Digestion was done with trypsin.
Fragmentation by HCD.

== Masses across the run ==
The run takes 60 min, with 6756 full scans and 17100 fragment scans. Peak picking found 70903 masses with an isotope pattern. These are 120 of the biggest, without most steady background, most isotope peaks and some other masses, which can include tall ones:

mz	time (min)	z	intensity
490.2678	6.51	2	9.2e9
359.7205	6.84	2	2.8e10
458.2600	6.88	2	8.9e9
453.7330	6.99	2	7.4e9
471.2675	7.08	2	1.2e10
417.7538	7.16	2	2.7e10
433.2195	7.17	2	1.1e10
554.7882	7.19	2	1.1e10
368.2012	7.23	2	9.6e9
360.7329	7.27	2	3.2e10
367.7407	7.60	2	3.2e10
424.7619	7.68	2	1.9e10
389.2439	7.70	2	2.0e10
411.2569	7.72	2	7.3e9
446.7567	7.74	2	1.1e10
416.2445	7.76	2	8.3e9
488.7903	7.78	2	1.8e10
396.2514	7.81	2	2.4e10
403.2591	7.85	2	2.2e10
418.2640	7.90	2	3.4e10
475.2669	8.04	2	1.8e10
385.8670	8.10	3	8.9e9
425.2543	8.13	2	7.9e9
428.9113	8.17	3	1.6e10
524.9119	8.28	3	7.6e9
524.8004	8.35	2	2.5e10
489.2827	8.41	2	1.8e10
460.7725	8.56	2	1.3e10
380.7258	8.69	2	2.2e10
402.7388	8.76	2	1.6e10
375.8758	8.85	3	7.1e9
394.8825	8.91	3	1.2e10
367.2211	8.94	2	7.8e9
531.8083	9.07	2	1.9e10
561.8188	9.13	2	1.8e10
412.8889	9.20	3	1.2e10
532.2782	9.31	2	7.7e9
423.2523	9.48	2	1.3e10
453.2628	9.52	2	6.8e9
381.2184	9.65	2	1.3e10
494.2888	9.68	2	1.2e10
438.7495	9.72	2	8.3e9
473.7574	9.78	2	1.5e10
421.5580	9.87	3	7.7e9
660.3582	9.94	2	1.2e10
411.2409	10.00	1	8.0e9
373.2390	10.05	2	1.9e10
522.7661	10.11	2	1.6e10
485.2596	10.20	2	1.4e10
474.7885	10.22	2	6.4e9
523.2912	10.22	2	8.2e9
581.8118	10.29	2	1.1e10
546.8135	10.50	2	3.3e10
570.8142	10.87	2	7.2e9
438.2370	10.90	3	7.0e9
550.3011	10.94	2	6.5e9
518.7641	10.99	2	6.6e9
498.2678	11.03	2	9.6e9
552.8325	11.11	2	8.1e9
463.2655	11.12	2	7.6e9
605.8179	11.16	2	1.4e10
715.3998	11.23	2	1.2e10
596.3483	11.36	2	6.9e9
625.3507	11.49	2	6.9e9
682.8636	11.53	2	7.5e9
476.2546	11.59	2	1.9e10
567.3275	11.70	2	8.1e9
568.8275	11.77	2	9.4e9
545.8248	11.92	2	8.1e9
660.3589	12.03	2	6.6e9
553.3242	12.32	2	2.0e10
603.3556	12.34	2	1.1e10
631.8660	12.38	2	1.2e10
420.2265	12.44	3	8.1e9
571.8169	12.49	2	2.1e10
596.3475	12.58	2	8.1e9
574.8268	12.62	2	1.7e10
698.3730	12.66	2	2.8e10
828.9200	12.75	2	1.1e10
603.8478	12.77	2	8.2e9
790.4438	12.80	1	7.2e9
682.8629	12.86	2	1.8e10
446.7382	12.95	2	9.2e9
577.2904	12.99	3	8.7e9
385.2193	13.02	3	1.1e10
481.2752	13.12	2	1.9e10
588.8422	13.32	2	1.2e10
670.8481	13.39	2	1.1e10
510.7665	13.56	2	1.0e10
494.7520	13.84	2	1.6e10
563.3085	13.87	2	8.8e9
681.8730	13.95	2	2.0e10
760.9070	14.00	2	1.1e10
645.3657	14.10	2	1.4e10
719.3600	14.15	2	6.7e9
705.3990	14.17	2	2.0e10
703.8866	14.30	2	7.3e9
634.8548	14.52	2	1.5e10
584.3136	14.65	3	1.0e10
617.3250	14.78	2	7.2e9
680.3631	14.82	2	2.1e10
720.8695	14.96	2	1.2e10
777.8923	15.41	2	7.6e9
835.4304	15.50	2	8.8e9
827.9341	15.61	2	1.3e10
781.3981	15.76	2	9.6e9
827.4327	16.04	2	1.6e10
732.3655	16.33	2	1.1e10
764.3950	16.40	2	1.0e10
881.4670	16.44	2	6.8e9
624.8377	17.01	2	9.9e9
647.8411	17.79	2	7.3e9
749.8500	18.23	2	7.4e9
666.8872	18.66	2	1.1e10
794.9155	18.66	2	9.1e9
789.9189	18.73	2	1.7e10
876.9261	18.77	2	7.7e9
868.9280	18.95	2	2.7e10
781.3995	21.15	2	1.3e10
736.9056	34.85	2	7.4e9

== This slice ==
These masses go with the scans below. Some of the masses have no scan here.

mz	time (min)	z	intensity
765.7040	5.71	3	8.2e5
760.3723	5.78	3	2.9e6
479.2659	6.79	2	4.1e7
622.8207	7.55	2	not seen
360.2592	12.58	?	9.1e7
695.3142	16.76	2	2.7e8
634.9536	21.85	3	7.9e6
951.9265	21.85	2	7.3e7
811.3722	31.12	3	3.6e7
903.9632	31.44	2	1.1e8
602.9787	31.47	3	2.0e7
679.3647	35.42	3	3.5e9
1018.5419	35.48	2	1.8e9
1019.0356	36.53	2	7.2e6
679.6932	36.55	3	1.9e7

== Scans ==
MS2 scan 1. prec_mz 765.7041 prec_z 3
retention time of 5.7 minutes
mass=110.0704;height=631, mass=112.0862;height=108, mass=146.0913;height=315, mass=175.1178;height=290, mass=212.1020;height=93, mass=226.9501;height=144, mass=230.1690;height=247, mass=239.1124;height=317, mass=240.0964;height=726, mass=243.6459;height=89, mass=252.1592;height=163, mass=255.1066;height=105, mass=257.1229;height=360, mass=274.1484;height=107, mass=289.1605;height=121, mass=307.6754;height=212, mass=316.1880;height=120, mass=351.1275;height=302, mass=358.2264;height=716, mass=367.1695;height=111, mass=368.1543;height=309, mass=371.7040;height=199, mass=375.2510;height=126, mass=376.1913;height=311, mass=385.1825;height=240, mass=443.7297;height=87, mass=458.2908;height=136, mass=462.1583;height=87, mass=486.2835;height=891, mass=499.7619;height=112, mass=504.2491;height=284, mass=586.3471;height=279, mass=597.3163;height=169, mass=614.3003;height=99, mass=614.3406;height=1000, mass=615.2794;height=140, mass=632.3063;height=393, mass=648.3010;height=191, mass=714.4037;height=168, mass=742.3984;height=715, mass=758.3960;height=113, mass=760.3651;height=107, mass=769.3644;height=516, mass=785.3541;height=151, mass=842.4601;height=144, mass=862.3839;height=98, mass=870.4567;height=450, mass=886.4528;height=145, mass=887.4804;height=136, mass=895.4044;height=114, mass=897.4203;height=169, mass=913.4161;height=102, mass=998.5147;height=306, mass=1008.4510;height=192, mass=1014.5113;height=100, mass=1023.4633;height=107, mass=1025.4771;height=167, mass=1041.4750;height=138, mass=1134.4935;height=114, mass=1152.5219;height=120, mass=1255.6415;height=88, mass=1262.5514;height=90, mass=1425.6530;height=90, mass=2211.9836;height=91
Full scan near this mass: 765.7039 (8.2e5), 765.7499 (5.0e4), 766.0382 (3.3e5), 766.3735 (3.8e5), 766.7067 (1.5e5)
Matched peaks: y1 +R = 175.1178; y2 +N = 289.1605; y3 +S = 376.1913; y4 +Q = 504.2491; y5 +Q = 632.3063; y6 +H[Oxidation] = 785.3541; y7 +Q = 913.4161; y8 +Q = 1041.4750; y11 +QQQ = 1425.6530; b1 +[TMT6plex]-Q = 358.2264; b2 +Q = 486.2835; b3 +Q = 614.3406; b4 +Q = 742.3984; b5 +Q = 870.4567; b6 +Q = 998.5147; y5-H2O = 614.3003; y5-NH3 = 615.2794; y7-H2O = 895.4044; y8-H2O = 1023.4633; b3-NH3 = 597.3163; a2 = 458.2908; a3 = 586.3471; a4 = 714.4037; a5 = 842.4601; internal QQ = 257.1229; internal QQQ = 385.1825; imm(H) = 110.0704; imm(R-NH3) = 112.0862; intact tag = 230.1690
Best candidate: [TMT6plex]-QQQQQQQQQQH[Oxidation]QQSNR, probability 0.40 / something else, probability 0.60

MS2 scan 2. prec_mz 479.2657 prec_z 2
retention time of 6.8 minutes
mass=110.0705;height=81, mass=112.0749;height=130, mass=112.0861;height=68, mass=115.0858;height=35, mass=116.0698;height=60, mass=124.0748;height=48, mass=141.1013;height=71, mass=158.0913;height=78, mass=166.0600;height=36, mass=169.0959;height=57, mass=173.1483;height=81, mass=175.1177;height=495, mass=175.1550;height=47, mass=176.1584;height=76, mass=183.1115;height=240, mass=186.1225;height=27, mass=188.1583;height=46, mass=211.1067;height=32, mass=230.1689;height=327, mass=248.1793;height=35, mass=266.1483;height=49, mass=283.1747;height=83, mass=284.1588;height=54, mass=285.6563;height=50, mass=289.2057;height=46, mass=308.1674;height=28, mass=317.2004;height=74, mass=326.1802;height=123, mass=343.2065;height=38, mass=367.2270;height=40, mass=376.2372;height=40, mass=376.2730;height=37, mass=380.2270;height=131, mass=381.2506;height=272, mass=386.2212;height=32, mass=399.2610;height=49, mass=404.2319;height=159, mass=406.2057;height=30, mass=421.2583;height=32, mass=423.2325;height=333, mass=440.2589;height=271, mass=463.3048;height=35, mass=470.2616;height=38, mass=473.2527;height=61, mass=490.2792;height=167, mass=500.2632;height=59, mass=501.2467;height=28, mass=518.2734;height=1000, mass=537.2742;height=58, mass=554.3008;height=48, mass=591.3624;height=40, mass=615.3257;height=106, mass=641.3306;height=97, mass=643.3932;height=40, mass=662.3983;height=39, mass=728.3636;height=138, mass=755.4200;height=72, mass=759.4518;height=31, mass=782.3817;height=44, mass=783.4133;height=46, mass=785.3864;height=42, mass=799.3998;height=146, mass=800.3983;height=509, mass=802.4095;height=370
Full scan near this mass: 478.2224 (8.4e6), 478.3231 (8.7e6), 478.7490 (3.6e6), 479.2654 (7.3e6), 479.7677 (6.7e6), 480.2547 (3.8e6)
Matched peaks: y1 +R = 175.1177; y3 +PA = 343.2065; y4 +P = 440.2589; y5 +N = 554.3008; y6 +S = 641.3306; b1 +[TMT6plex]-S = 317.2004; b2 +S = 404.2319; b3 +N = 518.2734; b4 +P = 615.3257; b6 +PA = 783.4133; y1-NH3 = 158.0913; y3-NH3 = 326.1802; y4-NH3 = 423.2325; y5-NH3 = 537.2742; b2-H2O = 386.2212; b3-H2O = 500.2632; b3-NH3 = 501.2467; a1 = 289.2057; a2 = 376.2372; a3 = 490.2792; a6 = 755.4200; precursor-H2O++ = 470.2616; internal PA-CO = 141.1013; internal PA = 169.0959; internal PPA = 266.1483; imm(R-NH3) = 112.0861; intact tag = 230.1689
Best candidate: [TMT6plex]-SSNPPAR, probability 0.98

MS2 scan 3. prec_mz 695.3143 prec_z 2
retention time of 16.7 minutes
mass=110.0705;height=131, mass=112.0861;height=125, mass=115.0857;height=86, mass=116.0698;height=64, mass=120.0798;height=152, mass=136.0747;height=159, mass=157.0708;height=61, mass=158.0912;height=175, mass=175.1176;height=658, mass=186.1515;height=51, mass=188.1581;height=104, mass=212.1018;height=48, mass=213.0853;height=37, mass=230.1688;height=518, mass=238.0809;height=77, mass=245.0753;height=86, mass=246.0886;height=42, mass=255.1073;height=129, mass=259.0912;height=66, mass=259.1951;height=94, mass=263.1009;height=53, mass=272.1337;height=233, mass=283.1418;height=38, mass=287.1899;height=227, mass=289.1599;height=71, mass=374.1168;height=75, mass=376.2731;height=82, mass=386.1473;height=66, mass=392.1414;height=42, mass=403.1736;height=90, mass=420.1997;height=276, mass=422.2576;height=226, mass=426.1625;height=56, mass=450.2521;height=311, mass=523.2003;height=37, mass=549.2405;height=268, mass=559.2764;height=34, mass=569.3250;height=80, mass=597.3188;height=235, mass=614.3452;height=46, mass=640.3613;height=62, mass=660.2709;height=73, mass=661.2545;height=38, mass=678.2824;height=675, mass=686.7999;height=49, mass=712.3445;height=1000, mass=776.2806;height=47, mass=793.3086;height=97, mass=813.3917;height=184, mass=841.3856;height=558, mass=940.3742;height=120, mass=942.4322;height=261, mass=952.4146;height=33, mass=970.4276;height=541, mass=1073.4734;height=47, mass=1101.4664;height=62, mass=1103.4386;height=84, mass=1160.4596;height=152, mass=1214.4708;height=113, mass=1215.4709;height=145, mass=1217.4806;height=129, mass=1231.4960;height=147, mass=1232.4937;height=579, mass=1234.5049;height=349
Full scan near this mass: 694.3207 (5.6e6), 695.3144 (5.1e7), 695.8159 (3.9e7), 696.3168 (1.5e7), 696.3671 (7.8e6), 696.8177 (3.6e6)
Matched peaks: y1 +R = 175.1176; y2 +N = 289.1599; y3 +M = 420.1997; y4 +E = 549.2405; y5 +E = 678.2824; y6 +D = 793.3086; y7 +F = 940.3742; y8 +Y = 1103.4386; b1 +[TMT6plex]-G = 287.1899; b2 +Y = 450.2521; b3 +F = 597.3188; b4 +D = 712.3445; b5 +E = 841.3856; b6 +E = 970.4276; b7 +M = 1101.4664; y1-NH3 = 158.0912; y2-NH3 = 272.1337; y3-NH3 = 403.1736; y5-H2O = 660.2709; y5-NH3 = 661.2545; y6-NH3 = 776.2806; b6-H2O = 952.4146; a1 = 259.1951; a2 = 422.2576; a3 = 569.3250; a5 = 813.3917; a6 = 942.4322; a7 = 1073.4734; precursor-NH3++ = 686.7999; internal DE = 245.0753; internal MN = 246.0886; internal EE = 259.0912; internal FD = 263.1009; internal DEE = 374.1168; internal FDE = 392.1414; internal YFD = 426.1625; imm(R-NH3) = 112.0861; imm(F) = 120.0798; imm(Y) = 136.0747; intact tag = 230.1688
Best candidate: [TMT6plex]-GYFDEEMNR, probability 0.99

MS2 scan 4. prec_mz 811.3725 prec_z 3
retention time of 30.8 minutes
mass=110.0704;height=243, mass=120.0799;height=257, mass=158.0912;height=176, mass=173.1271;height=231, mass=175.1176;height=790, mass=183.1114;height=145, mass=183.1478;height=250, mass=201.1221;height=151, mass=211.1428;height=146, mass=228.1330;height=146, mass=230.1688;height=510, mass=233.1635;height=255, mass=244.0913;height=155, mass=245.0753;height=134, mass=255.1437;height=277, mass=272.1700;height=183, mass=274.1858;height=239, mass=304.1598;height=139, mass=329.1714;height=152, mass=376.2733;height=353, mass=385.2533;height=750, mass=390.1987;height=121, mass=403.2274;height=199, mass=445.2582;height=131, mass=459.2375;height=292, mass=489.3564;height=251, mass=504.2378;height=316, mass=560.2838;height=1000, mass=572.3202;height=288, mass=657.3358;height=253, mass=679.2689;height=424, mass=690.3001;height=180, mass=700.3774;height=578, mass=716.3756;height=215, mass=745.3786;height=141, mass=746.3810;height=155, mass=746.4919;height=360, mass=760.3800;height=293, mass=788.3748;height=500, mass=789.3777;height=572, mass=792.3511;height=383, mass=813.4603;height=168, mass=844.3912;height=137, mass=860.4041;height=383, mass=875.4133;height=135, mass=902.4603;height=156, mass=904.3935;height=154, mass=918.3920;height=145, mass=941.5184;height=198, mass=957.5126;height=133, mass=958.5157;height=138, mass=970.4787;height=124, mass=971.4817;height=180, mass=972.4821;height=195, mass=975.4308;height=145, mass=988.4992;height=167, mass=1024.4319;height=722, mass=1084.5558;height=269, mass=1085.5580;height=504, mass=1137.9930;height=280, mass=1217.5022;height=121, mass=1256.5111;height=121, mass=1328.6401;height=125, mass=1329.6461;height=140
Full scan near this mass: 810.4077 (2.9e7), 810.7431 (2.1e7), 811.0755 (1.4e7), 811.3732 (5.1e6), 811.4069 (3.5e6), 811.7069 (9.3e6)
Matched peaks: y1 +R = 175.1176; y2 +P = 272.1700; y3 +L = 385.2533; y7 = 844.3912; y10 +DEE = 1217.5022; b1 +[TMT6plex]-C[Carbamidomethyl] = 390.1987; b3 +C[Carbamidomethyl]E = 679.2689; b4 +L = 792.3511; b13++ = 918.3920; b15++ +PD = 1024.4319; y1-NH3 = 158.0912; y2-NH3 = 255.1437; intact tag = 230.1688
Best candidate: [TMT6plex]-C[Carbamidomethyl]C[Carbamidomethyl]ELPGLRDEESC[Carbamidomethyl]PDLPR, probability 0.99

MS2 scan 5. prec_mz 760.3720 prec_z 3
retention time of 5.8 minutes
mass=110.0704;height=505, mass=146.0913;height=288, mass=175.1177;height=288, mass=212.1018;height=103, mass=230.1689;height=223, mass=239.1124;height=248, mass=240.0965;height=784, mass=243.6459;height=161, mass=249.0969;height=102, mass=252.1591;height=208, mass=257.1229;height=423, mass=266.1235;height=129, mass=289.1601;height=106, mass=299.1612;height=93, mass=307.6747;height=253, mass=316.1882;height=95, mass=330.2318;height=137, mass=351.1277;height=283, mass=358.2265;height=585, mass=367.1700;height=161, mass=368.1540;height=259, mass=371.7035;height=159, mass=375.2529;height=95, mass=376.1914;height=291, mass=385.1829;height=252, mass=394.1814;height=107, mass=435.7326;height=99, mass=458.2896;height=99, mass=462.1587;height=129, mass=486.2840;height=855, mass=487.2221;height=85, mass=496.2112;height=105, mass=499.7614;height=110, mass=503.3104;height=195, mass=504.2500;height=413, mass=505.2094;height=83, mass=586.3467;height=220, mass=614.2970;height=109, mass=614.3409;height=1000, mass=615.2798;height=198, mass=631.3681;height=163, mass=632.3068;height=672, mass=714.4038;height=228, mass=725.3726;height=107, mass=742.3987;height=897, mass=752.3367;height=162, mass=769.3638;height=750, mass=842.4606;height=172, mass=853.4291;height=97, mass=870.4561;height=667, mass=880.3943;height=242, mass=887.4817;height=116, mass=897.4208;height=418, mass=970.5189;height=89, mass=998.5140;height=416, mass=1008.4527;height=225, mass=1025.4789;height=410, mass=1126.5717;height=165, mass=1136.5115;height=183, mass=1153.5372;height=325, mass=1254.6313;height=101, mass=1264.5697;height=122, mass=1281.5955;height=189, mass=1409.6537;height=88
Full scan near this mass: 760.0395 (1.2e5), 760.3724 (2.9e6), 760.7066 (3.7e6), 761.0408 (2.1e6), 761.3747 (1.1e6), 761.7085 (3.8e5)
Matched peaks: y1 +R = 175.1177; y2 +N = 289.1601; y3 +S = 376.1914; y4 +Q = 504.2500; y5 +Q = 632.3068; y6 +H = 769.3638; y6++ = 385.1829; y7 +Q = 897.4208; y8 +Q = 1025.4789; y9 +Q = 1153.5372; y10 +Q = 1281.5955; y11 +Q = 1409.6537; b1 +[TMT6plex]-Q = 358.2265; b2 +Q = 486.2840; b3 +Q = 614.3409; b4 +Q = 742.3987; b5 +Q = 870.4561; b6 +Q = 998.5140; b7 +Q = 1126.5717; b8 +Q = 1254.6313; y4-NH3 = 487.2221; y5-H2O = 614.2970; y5-NH3 = 615.2798; y6-NH3 = 752.3367; y7-NH3 = 880.3943; y8-NH3 = 1008.4527; y9-NH3 = 1136.5115; y10-NH3 = 1264.5697; b4-NH3 = 725.3726; b5-NH3 = 853.4291; a1 = 330.2318; a2 = 458.2896; a3 = 586.3467; a4 = 714.4038; a5 = 842.4606; a6 = 970.5189; internal QQ = 257.1229; internal QH = 266.1235; internal QQH = 394.1814; imm(H) = 110.0704; intact tag = 230.1689
Best candidate: [TMT6plex]-QQQQQQQQQQHQQSNR, probability 0.99

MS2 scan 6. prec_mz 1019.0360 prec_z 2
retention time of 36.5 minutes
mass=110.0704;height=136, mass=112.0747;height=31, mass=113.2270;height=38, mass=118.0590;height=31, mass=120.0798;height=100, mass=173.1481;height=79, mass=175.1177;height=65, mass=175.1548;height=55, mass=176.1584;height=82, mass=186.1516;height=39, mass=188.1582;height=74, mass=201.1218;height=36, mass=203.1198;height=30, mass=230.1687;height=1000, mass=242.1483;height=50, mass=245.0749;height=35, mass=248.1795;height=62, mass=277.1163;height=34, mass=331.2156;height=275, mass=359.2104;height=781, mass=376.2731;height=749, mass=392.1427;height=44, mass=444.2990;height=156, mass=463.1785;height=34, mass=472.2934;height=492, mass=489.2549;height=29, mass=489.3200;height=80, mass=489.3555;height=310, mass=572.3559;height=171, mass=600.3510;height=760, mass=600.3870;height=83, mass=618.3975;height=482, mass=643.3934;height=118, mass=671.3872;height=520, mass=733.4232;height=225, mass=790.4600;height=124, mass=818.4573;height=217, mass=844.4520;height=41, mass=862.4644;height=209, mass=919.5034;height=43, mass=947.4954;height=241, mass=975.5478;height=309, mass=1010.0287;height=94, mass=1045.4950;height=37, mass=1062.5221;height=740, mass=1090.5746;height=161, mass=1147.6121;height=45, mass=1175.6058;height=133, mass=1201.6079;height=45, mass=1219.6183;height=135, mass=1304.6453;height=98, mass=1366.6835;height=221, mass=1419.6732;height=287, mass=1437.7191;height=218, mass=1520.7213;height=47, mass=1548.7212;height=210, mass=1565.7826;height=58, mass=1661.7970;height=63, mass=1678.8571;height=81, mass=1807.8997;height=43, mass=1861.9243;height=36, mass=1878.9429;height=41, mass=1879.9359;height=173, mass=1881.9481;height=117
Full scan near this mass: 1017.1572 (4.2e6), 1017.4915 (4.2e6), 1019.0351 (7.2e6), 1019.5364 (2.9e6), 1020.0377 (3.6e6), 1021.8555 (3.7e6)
Matched peaks: y1 +K[TMT6plex] = 376.2731; y2 +I = 489.3555; y3 +E = 618.3975; y4 +D = 733.4232; y5 +E = 862.4644; y6 +I = 975.5478; y7 +N[Deamidated] = 1090.5746; y8 +E = 1219.6183; y9 +F = 1366.6835; y10 +A = 1437.7191; y11 +Q = 1565.7826; y12 +L = 1678.8571; b1 +[TMT6plex]-E = 359.2104; b2 +L = 472.2934; b3 +Q = 600.3510; b4 +A = 671.3872; b5 +F = 818.4573; b6 +E = 947.4954; b7 +N[Deamidated] = 1062.5221; b8 +I = 1175.6058; b9 +E = 1304.6453; b10 +D = 1419.6732; b11 +E = 1548.7212; b12 +I = 1661.7970; y3-H2O = 600.3870; y5-H2O = 844.4520; y8-H2O = 1201.6079; b7-NH3 = 1045.4950; a1 = 331.2156; a2 = 444.2990; a3 = 572.3559; a4 = 643.3934; a5 = 790.4600; a6 = 919.5034; a8 = 1147.6121; a11 = 1520.7213; precursor-H2O++ = 1010.0287; internal LQ = 242.1483; internal EN[Deamidated] = 245.0749; internal FE = 277.1163; internal FEN[Deamidated] = 392.1427; internal AFEN[Deamidated] = 463.1785; imm(F) = 120.0798; intact tag = 230.1687
Best candidate: [TMT6plex]-ELQAFEN[Deamidated]IEDEIK[TMT6plex], probability 0.99

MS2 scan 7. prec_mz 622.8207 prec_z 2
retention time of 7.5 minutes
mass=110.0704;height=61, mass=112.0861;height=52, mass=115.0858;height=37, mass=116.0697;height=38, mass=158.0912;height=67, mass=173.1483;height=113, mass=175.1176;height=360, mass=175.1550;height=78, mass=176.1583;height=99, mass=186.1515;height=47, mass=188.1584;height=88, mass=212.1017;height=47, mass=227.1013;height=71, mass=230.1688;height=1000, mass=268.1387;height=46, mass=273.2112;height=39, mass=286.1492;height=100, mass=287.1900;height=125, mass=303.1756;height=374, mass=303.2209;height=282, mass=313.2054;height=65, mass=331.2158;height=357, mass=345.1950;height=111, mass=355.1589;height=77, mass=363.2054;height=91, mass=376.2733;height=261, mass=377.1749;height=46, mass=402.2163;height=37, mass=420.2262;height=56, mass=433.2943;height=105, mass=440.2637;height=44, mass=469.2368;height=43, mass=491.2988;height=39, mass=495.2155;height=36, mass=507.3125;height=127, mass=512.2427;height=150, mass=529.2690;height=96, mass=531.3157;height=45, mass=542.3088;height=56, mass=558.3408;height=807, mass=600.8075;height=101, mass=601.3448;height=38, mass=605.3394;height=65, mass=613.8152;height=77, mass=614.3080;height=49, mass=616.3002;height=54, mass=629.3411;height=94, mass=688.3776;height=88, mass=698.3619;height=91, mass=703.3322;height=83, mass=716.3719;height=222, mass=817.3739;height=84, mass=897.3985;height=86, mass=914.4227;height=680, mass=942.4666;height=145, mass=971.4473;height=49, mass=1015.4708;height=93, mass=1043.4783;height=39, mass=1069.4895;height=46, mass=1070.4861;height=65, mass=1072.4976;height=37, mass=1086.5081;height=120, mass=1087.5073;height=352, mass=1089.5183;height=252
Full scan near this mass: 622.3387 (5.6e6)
Matched peaks: y1 +R = 175.1176; y2 +Q = 303.1756; y4 +PE = 529.2690; y5 +S = 616.3002; y6 +S = 703.3322; y7 +N = 817.3739; y8 +P = 914.4227; b1 +[TMT6plex]-T = 331.2158; b3 +PN = 542.3088; b4 +S = 629.3411; b5 +S = 716.3719; b7 +PE = 942.4666; y1-NH3 = 158.0912; y2-NH3 = 286.1492; y4-NH3 = 512.2427; y8-NH3 = 897.3985; b5-H2O = 698.3619; a1 = 303.2209; a4 = 601.3448; a5 = 688.3776; precursor-H2O++ = 613.8152; precursor-NH3++ = 614.3080; internal PEQ = 355.1589; imm(R-NH3) = 112.0861; intact tag = 230.1688
Best candidate: [TMT6plex]-TPNSSPEQR, probability 0.99

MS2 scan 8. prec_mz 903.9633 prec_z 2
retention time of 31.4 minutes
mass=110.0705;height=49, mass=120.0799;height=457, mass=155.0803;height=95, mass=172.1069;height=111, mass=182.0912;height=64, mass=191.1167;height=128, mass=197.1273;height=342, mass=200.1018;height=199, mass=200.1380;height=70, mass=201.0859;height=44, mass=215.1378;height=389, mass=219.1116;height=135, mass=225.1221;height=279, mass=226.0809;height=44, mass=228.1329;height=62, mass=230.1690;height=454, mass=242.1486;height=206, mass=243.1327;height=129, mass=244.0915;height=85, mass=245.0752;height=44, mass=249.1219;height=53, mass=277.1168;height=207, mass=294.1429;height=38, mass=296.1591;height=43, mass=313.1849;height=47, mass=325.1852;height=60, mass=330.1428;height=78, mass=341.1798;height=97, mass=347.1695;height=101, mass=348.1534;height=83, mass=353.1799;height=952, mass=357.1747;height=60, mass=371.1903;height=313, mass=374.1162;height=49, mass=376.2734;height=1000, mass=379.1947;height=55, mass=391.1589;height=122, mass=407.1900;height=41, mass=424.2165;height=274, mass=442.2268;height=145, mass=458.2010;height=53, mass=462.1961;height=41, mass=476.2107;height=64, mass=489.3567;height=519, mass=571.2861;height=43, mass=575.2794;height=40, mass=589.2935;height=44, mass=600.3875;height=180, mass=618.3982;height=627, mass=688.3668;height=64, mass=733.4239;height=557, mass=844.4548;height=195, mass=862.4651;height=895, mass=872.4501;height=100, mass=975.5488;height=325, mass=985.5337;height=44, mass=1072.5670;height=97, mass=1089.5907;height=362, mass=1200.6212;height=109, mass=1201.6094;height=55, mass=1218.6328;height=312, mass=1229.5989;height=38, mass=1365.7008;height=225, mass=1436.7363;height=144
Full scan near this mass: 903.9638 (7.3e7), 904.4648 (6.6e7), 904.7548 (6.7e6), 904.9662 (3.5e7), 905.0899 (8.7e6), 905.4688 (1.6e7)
Compared with scan 6, this peptide measures about 230.15 Da lighter. The peaks in common include scan 6's y1, y2, y3, y4, y5 and y6.
Matched peaks: y1 +K[TMT6plex] = 376.2734; y2 +I = 489.3567; y3 +E = 618.3982; y4 +D = 733.4239; y5 +E = 862.4651; y6 +I = 975.5488; y7 +N = 1089.5907; y8 +E = 1218.6328; y9 +F = 1365.7008; y10 +A = 1436.7363; b2 +EL = 243.1327; b3 +Q = 371.1903; b4 +A = 442.2268; b5 +F = 589.2935; y3-H2O = 600.3875; y5-H2O = 844.4548; y7-NH3 = 1072.5670; y8-H2O = 1200.6212; y8-NH3 = 1201.6094; b2-H2O = 225.1221; b3-H2O = 353.1799; b4-H2O = 424.2165; b5-H2O = 571.2861; a2 = 215.1378; internal QA-CO = 172.1069; internal AF-CO = 191.1167; internal QA = 200.1018; internal NI-CO = 200.1380; internal AF = 219.1116; internal EN-H2O = 226.0809; internal NI = 228.1329; internal LQ = 242.1486; internal EN = 244.0915; internal ED = 245.0752; internal FE-CO = 249.1219; internal FE = 277.1168; internal LQA = 313.1849; internal AFE-H2O = 330.1428; internal QAF = 347.1695; internal AFE = 348.1534; internal ENI = 357.1747; internal EDE = 374.1162; internal FEN = 391.1589; internal AFEN = 462.1961; internal QAFE = 476.2107; imm(F) = 120.0799; intact tag = 230.1690
Best candidate: ELQAFENIEDEIK[TMT6plex], probability 0.99

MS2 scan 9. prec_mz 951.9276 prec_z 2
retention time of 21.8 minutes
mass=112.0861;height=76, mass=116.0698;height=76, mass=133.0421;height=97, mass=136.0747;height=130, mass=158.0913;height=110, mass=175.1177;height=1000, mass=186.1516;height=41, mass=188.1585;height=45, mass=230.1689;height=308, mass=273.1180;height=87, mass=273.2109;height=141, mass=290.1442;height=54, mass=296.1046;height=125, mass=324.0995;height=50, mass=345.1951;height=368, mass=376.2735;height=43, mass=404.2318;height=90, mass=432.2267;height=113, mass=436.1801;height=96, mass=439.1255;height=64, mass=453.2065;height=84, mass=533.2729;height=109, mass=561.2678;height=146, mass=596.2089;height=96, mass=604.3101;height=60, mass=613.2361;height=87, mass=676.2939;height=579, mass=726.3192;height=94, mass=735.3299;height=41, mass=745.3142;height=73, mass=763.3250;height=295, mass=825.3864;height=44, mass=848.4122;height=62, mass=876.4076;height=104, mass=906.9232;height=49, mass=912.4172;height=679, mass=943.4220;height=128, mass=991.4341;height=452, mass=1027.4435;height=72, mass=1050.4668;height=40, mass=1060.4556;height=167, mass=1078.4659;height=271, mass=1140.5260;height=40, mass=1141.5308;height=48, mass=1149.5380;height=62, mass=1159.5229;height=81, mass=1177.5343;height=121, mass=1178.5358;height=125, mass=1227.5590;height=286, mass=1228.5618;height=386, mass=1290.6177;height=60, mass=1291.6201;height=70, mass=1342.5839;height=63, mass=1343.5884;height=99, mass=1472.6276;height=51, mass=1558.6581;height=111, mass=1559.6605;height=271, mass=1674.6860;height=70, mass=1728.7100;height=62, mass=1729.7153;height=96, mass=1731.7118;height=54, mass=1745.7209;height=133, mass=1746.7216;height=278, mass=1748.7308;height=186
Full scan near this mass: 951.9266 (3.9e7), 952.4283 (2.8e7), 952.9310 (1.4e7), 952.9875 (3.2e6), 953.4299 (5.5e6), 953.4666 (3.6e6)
Matched peaks: y1 +R = 175.1177; y2 +D = 290.1442; y3 +Y = 453.2065; y4 +C[Carbamidomethyl] = 613.2361; y5 +L = 726.3192; y6 +V = 825.3864; y7 +S = 912.4172; y8 +D = 1027.4435; y9 +L = 1140.5260; y10 +S = 1227.5590; y11 +D = 1342.5839; y13 +SE = 1558.6581; b1 +[TMT6plex]-D = 345.1951; b2 +S = 432.2267; b3 +E = 561.2678; b4 +D = 676.2939; b5 +S = 763.3250; b6 +L = 876.4076; b7 +D = 991.4341; b8 +S = 1078.4659; b9 +V = 1177.5343; b10 +L = 1290.6177; y1-NH3 = 158.0913; y2-NH3 = 273.1180; y3-NH3 = 436.1801; y4-NH3 = 596.2089; b5-H2O = 745.3142; b8-H2O = 1060.4556; b9-H2O = 1159.5229; a2 = 404.2318; a3 = 533.2729; a5 = 735.3299; a6 = 848.4122; a8 = 1050.4668; a9 = 1149.5380; precursor-NH3++ = 943.4220; internal C[Carbamidomethyl]Y-CO = 296.1046; internal C[Carbamidomethyl]Y = 324.0995; internal C[Carbamidomethyl]YD = 439.1255; imm(R-NH3) = 112.0861; imm(C(cam)) = 133.0421; imm(Y) = 136.0747; intact tag = 230.1689; y9 isotope = 1141.5308; b9 isotope = 1178.5358; y10 isotope = 1228.5618; b10 isotope = 1291.6201; y11 isotope = 1343.5884
Best candidate: [TMT6plex]-DSEDSLDSVLC[Carbamidomethyl]YDR, probability 0.99

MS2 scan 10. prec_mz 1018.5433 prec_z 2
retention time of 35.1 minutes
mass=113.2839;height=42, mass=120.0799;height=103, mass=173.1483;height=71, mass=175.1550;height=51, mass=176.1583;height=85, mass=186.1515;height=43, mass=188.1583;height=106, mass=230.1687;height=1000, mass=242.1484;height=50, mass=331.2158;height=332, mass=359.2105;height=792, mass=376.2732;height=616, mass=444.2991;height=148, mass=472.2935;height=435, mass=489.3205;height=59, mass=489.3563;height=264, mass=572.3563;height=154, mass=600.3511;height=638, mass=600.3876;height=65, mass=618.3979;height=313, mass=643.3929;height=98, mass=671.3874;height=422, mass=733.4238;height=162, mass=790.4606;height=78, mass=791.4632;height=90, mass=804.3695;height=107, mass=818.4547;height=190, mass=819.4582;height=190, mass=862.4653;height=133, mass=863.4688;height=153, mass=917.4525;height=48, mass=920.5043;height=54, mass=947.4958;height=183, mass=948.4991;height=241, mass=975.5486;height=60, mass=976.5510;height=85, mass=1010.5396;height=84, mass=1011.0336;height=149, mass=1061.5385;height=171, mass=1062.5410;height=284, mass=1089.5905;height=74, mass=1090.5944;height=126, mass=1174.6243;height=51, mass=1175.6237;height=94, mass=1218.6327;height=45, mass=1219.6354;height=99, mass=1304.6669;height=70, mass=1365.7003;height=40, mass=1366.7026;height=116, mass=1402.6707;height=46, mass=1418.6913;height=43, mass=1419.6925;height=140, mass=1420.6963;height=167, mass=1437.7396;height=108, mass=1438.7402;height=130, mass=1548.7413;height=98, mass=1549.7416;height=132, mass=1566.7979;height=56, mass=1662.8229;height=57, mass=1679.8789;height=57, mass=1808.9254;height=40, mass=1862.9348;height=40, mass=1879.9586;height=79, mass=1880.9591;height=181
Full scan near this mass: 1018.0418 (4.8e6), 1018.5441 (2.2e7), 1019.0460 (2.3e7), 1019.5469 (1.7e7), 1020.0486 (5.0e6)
Relative to scan 8, the neutral mass is about 229.16 Da heavier. Shared peaks include that scan's y2, y3, y4, y5, y6, y7, y8 and y9. Shifted by that mass: that scan's b2 to 472.2935, b3 to 600.3511, b4 to 671.3874, b5 to 818.4547.
Matched peaks: y1 +K[TMT6plex] = 376.2732; y2 +I = 489.3563; y3 +E = 618.3979; y4 +D = 733.4238; y5 +E = 862.4653; y6 +I = 975.5486; y7 +N = 1089.5905; y8 +E = 1218.6327; y9 +F = 1365.7003; b1 +[TMT6plex]-E = 359.2105; b2 +L = 472.2935; b3 +Q = 600.3511; b4 +A = 671.3874; b5 +F = 818.4547; b6 +E = 947.4958; b7 +N = 1061.5385; b8 +I = 1174.6243; b10 +ED = 1418.6913; y3-H2O = 600.3876; a1 = 331.2158; a2 = 444.2991; a3 = 572.3563; a4 = 643.3929; a5 = 790.4606; internal LQ = 242.1484; imm(F) = 120.0799; intact tag = 230.1687; b5 isotope = 819.4582
Best candidate: [TMT6plex]-ELQAFENIEDEIK[TMT6plex], probability 0.99

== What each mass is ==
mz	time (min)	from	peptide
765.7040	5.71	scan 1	[TMT6plex]-QQQQQQQQQQH[Oxidation]QQSNR (only a guess)
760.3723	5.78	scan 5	[TMT6plex]-QQQQQQQQQQHQQSNR
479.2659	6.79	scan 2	[TMT6plex]-SSNPPAR
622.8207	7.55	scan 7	[TMT6plex]-TPNSSPEQR
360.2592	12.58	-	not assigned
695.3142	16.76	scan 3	[TMT6plex]-GYFDEEMNR
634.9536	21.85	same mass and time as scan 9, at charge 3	[TMT6plex]-DSEDSLDSVLC[Carbamidomethyl]YDR
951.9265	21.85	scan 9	[TMT6plex]-DSEDSLDSVLC[Carbamidomethyl]YDR
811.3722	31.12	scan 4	[TMT6plex]-C[Carbamidomethyl]C[Carbamidomethyl]ELPGLRDEESC[Carbamidomethyl]PDLPR
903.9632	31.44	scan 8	ELQAFENIEDEIK[TMT6plex]
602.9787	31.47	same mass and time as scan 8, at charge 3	ELQAFENIEDEIK[TMT6plex]
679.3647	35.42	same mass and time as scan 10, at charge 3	[TMT6plex]-ELQAFENIEDEIK[TMT6plex]
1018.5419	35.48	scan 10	[TMT6plex]-ELQAFENIEDEIK[TMT6plex]
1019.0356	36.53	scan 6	[TMT6plex]-ELQAFEN[Deamidated]IEDEIK[TMT6plex]
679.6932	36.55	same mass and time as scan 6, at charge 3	[TMT6plex]-ELQAFEN[Deamidated]IEDEIK[TMT6plex]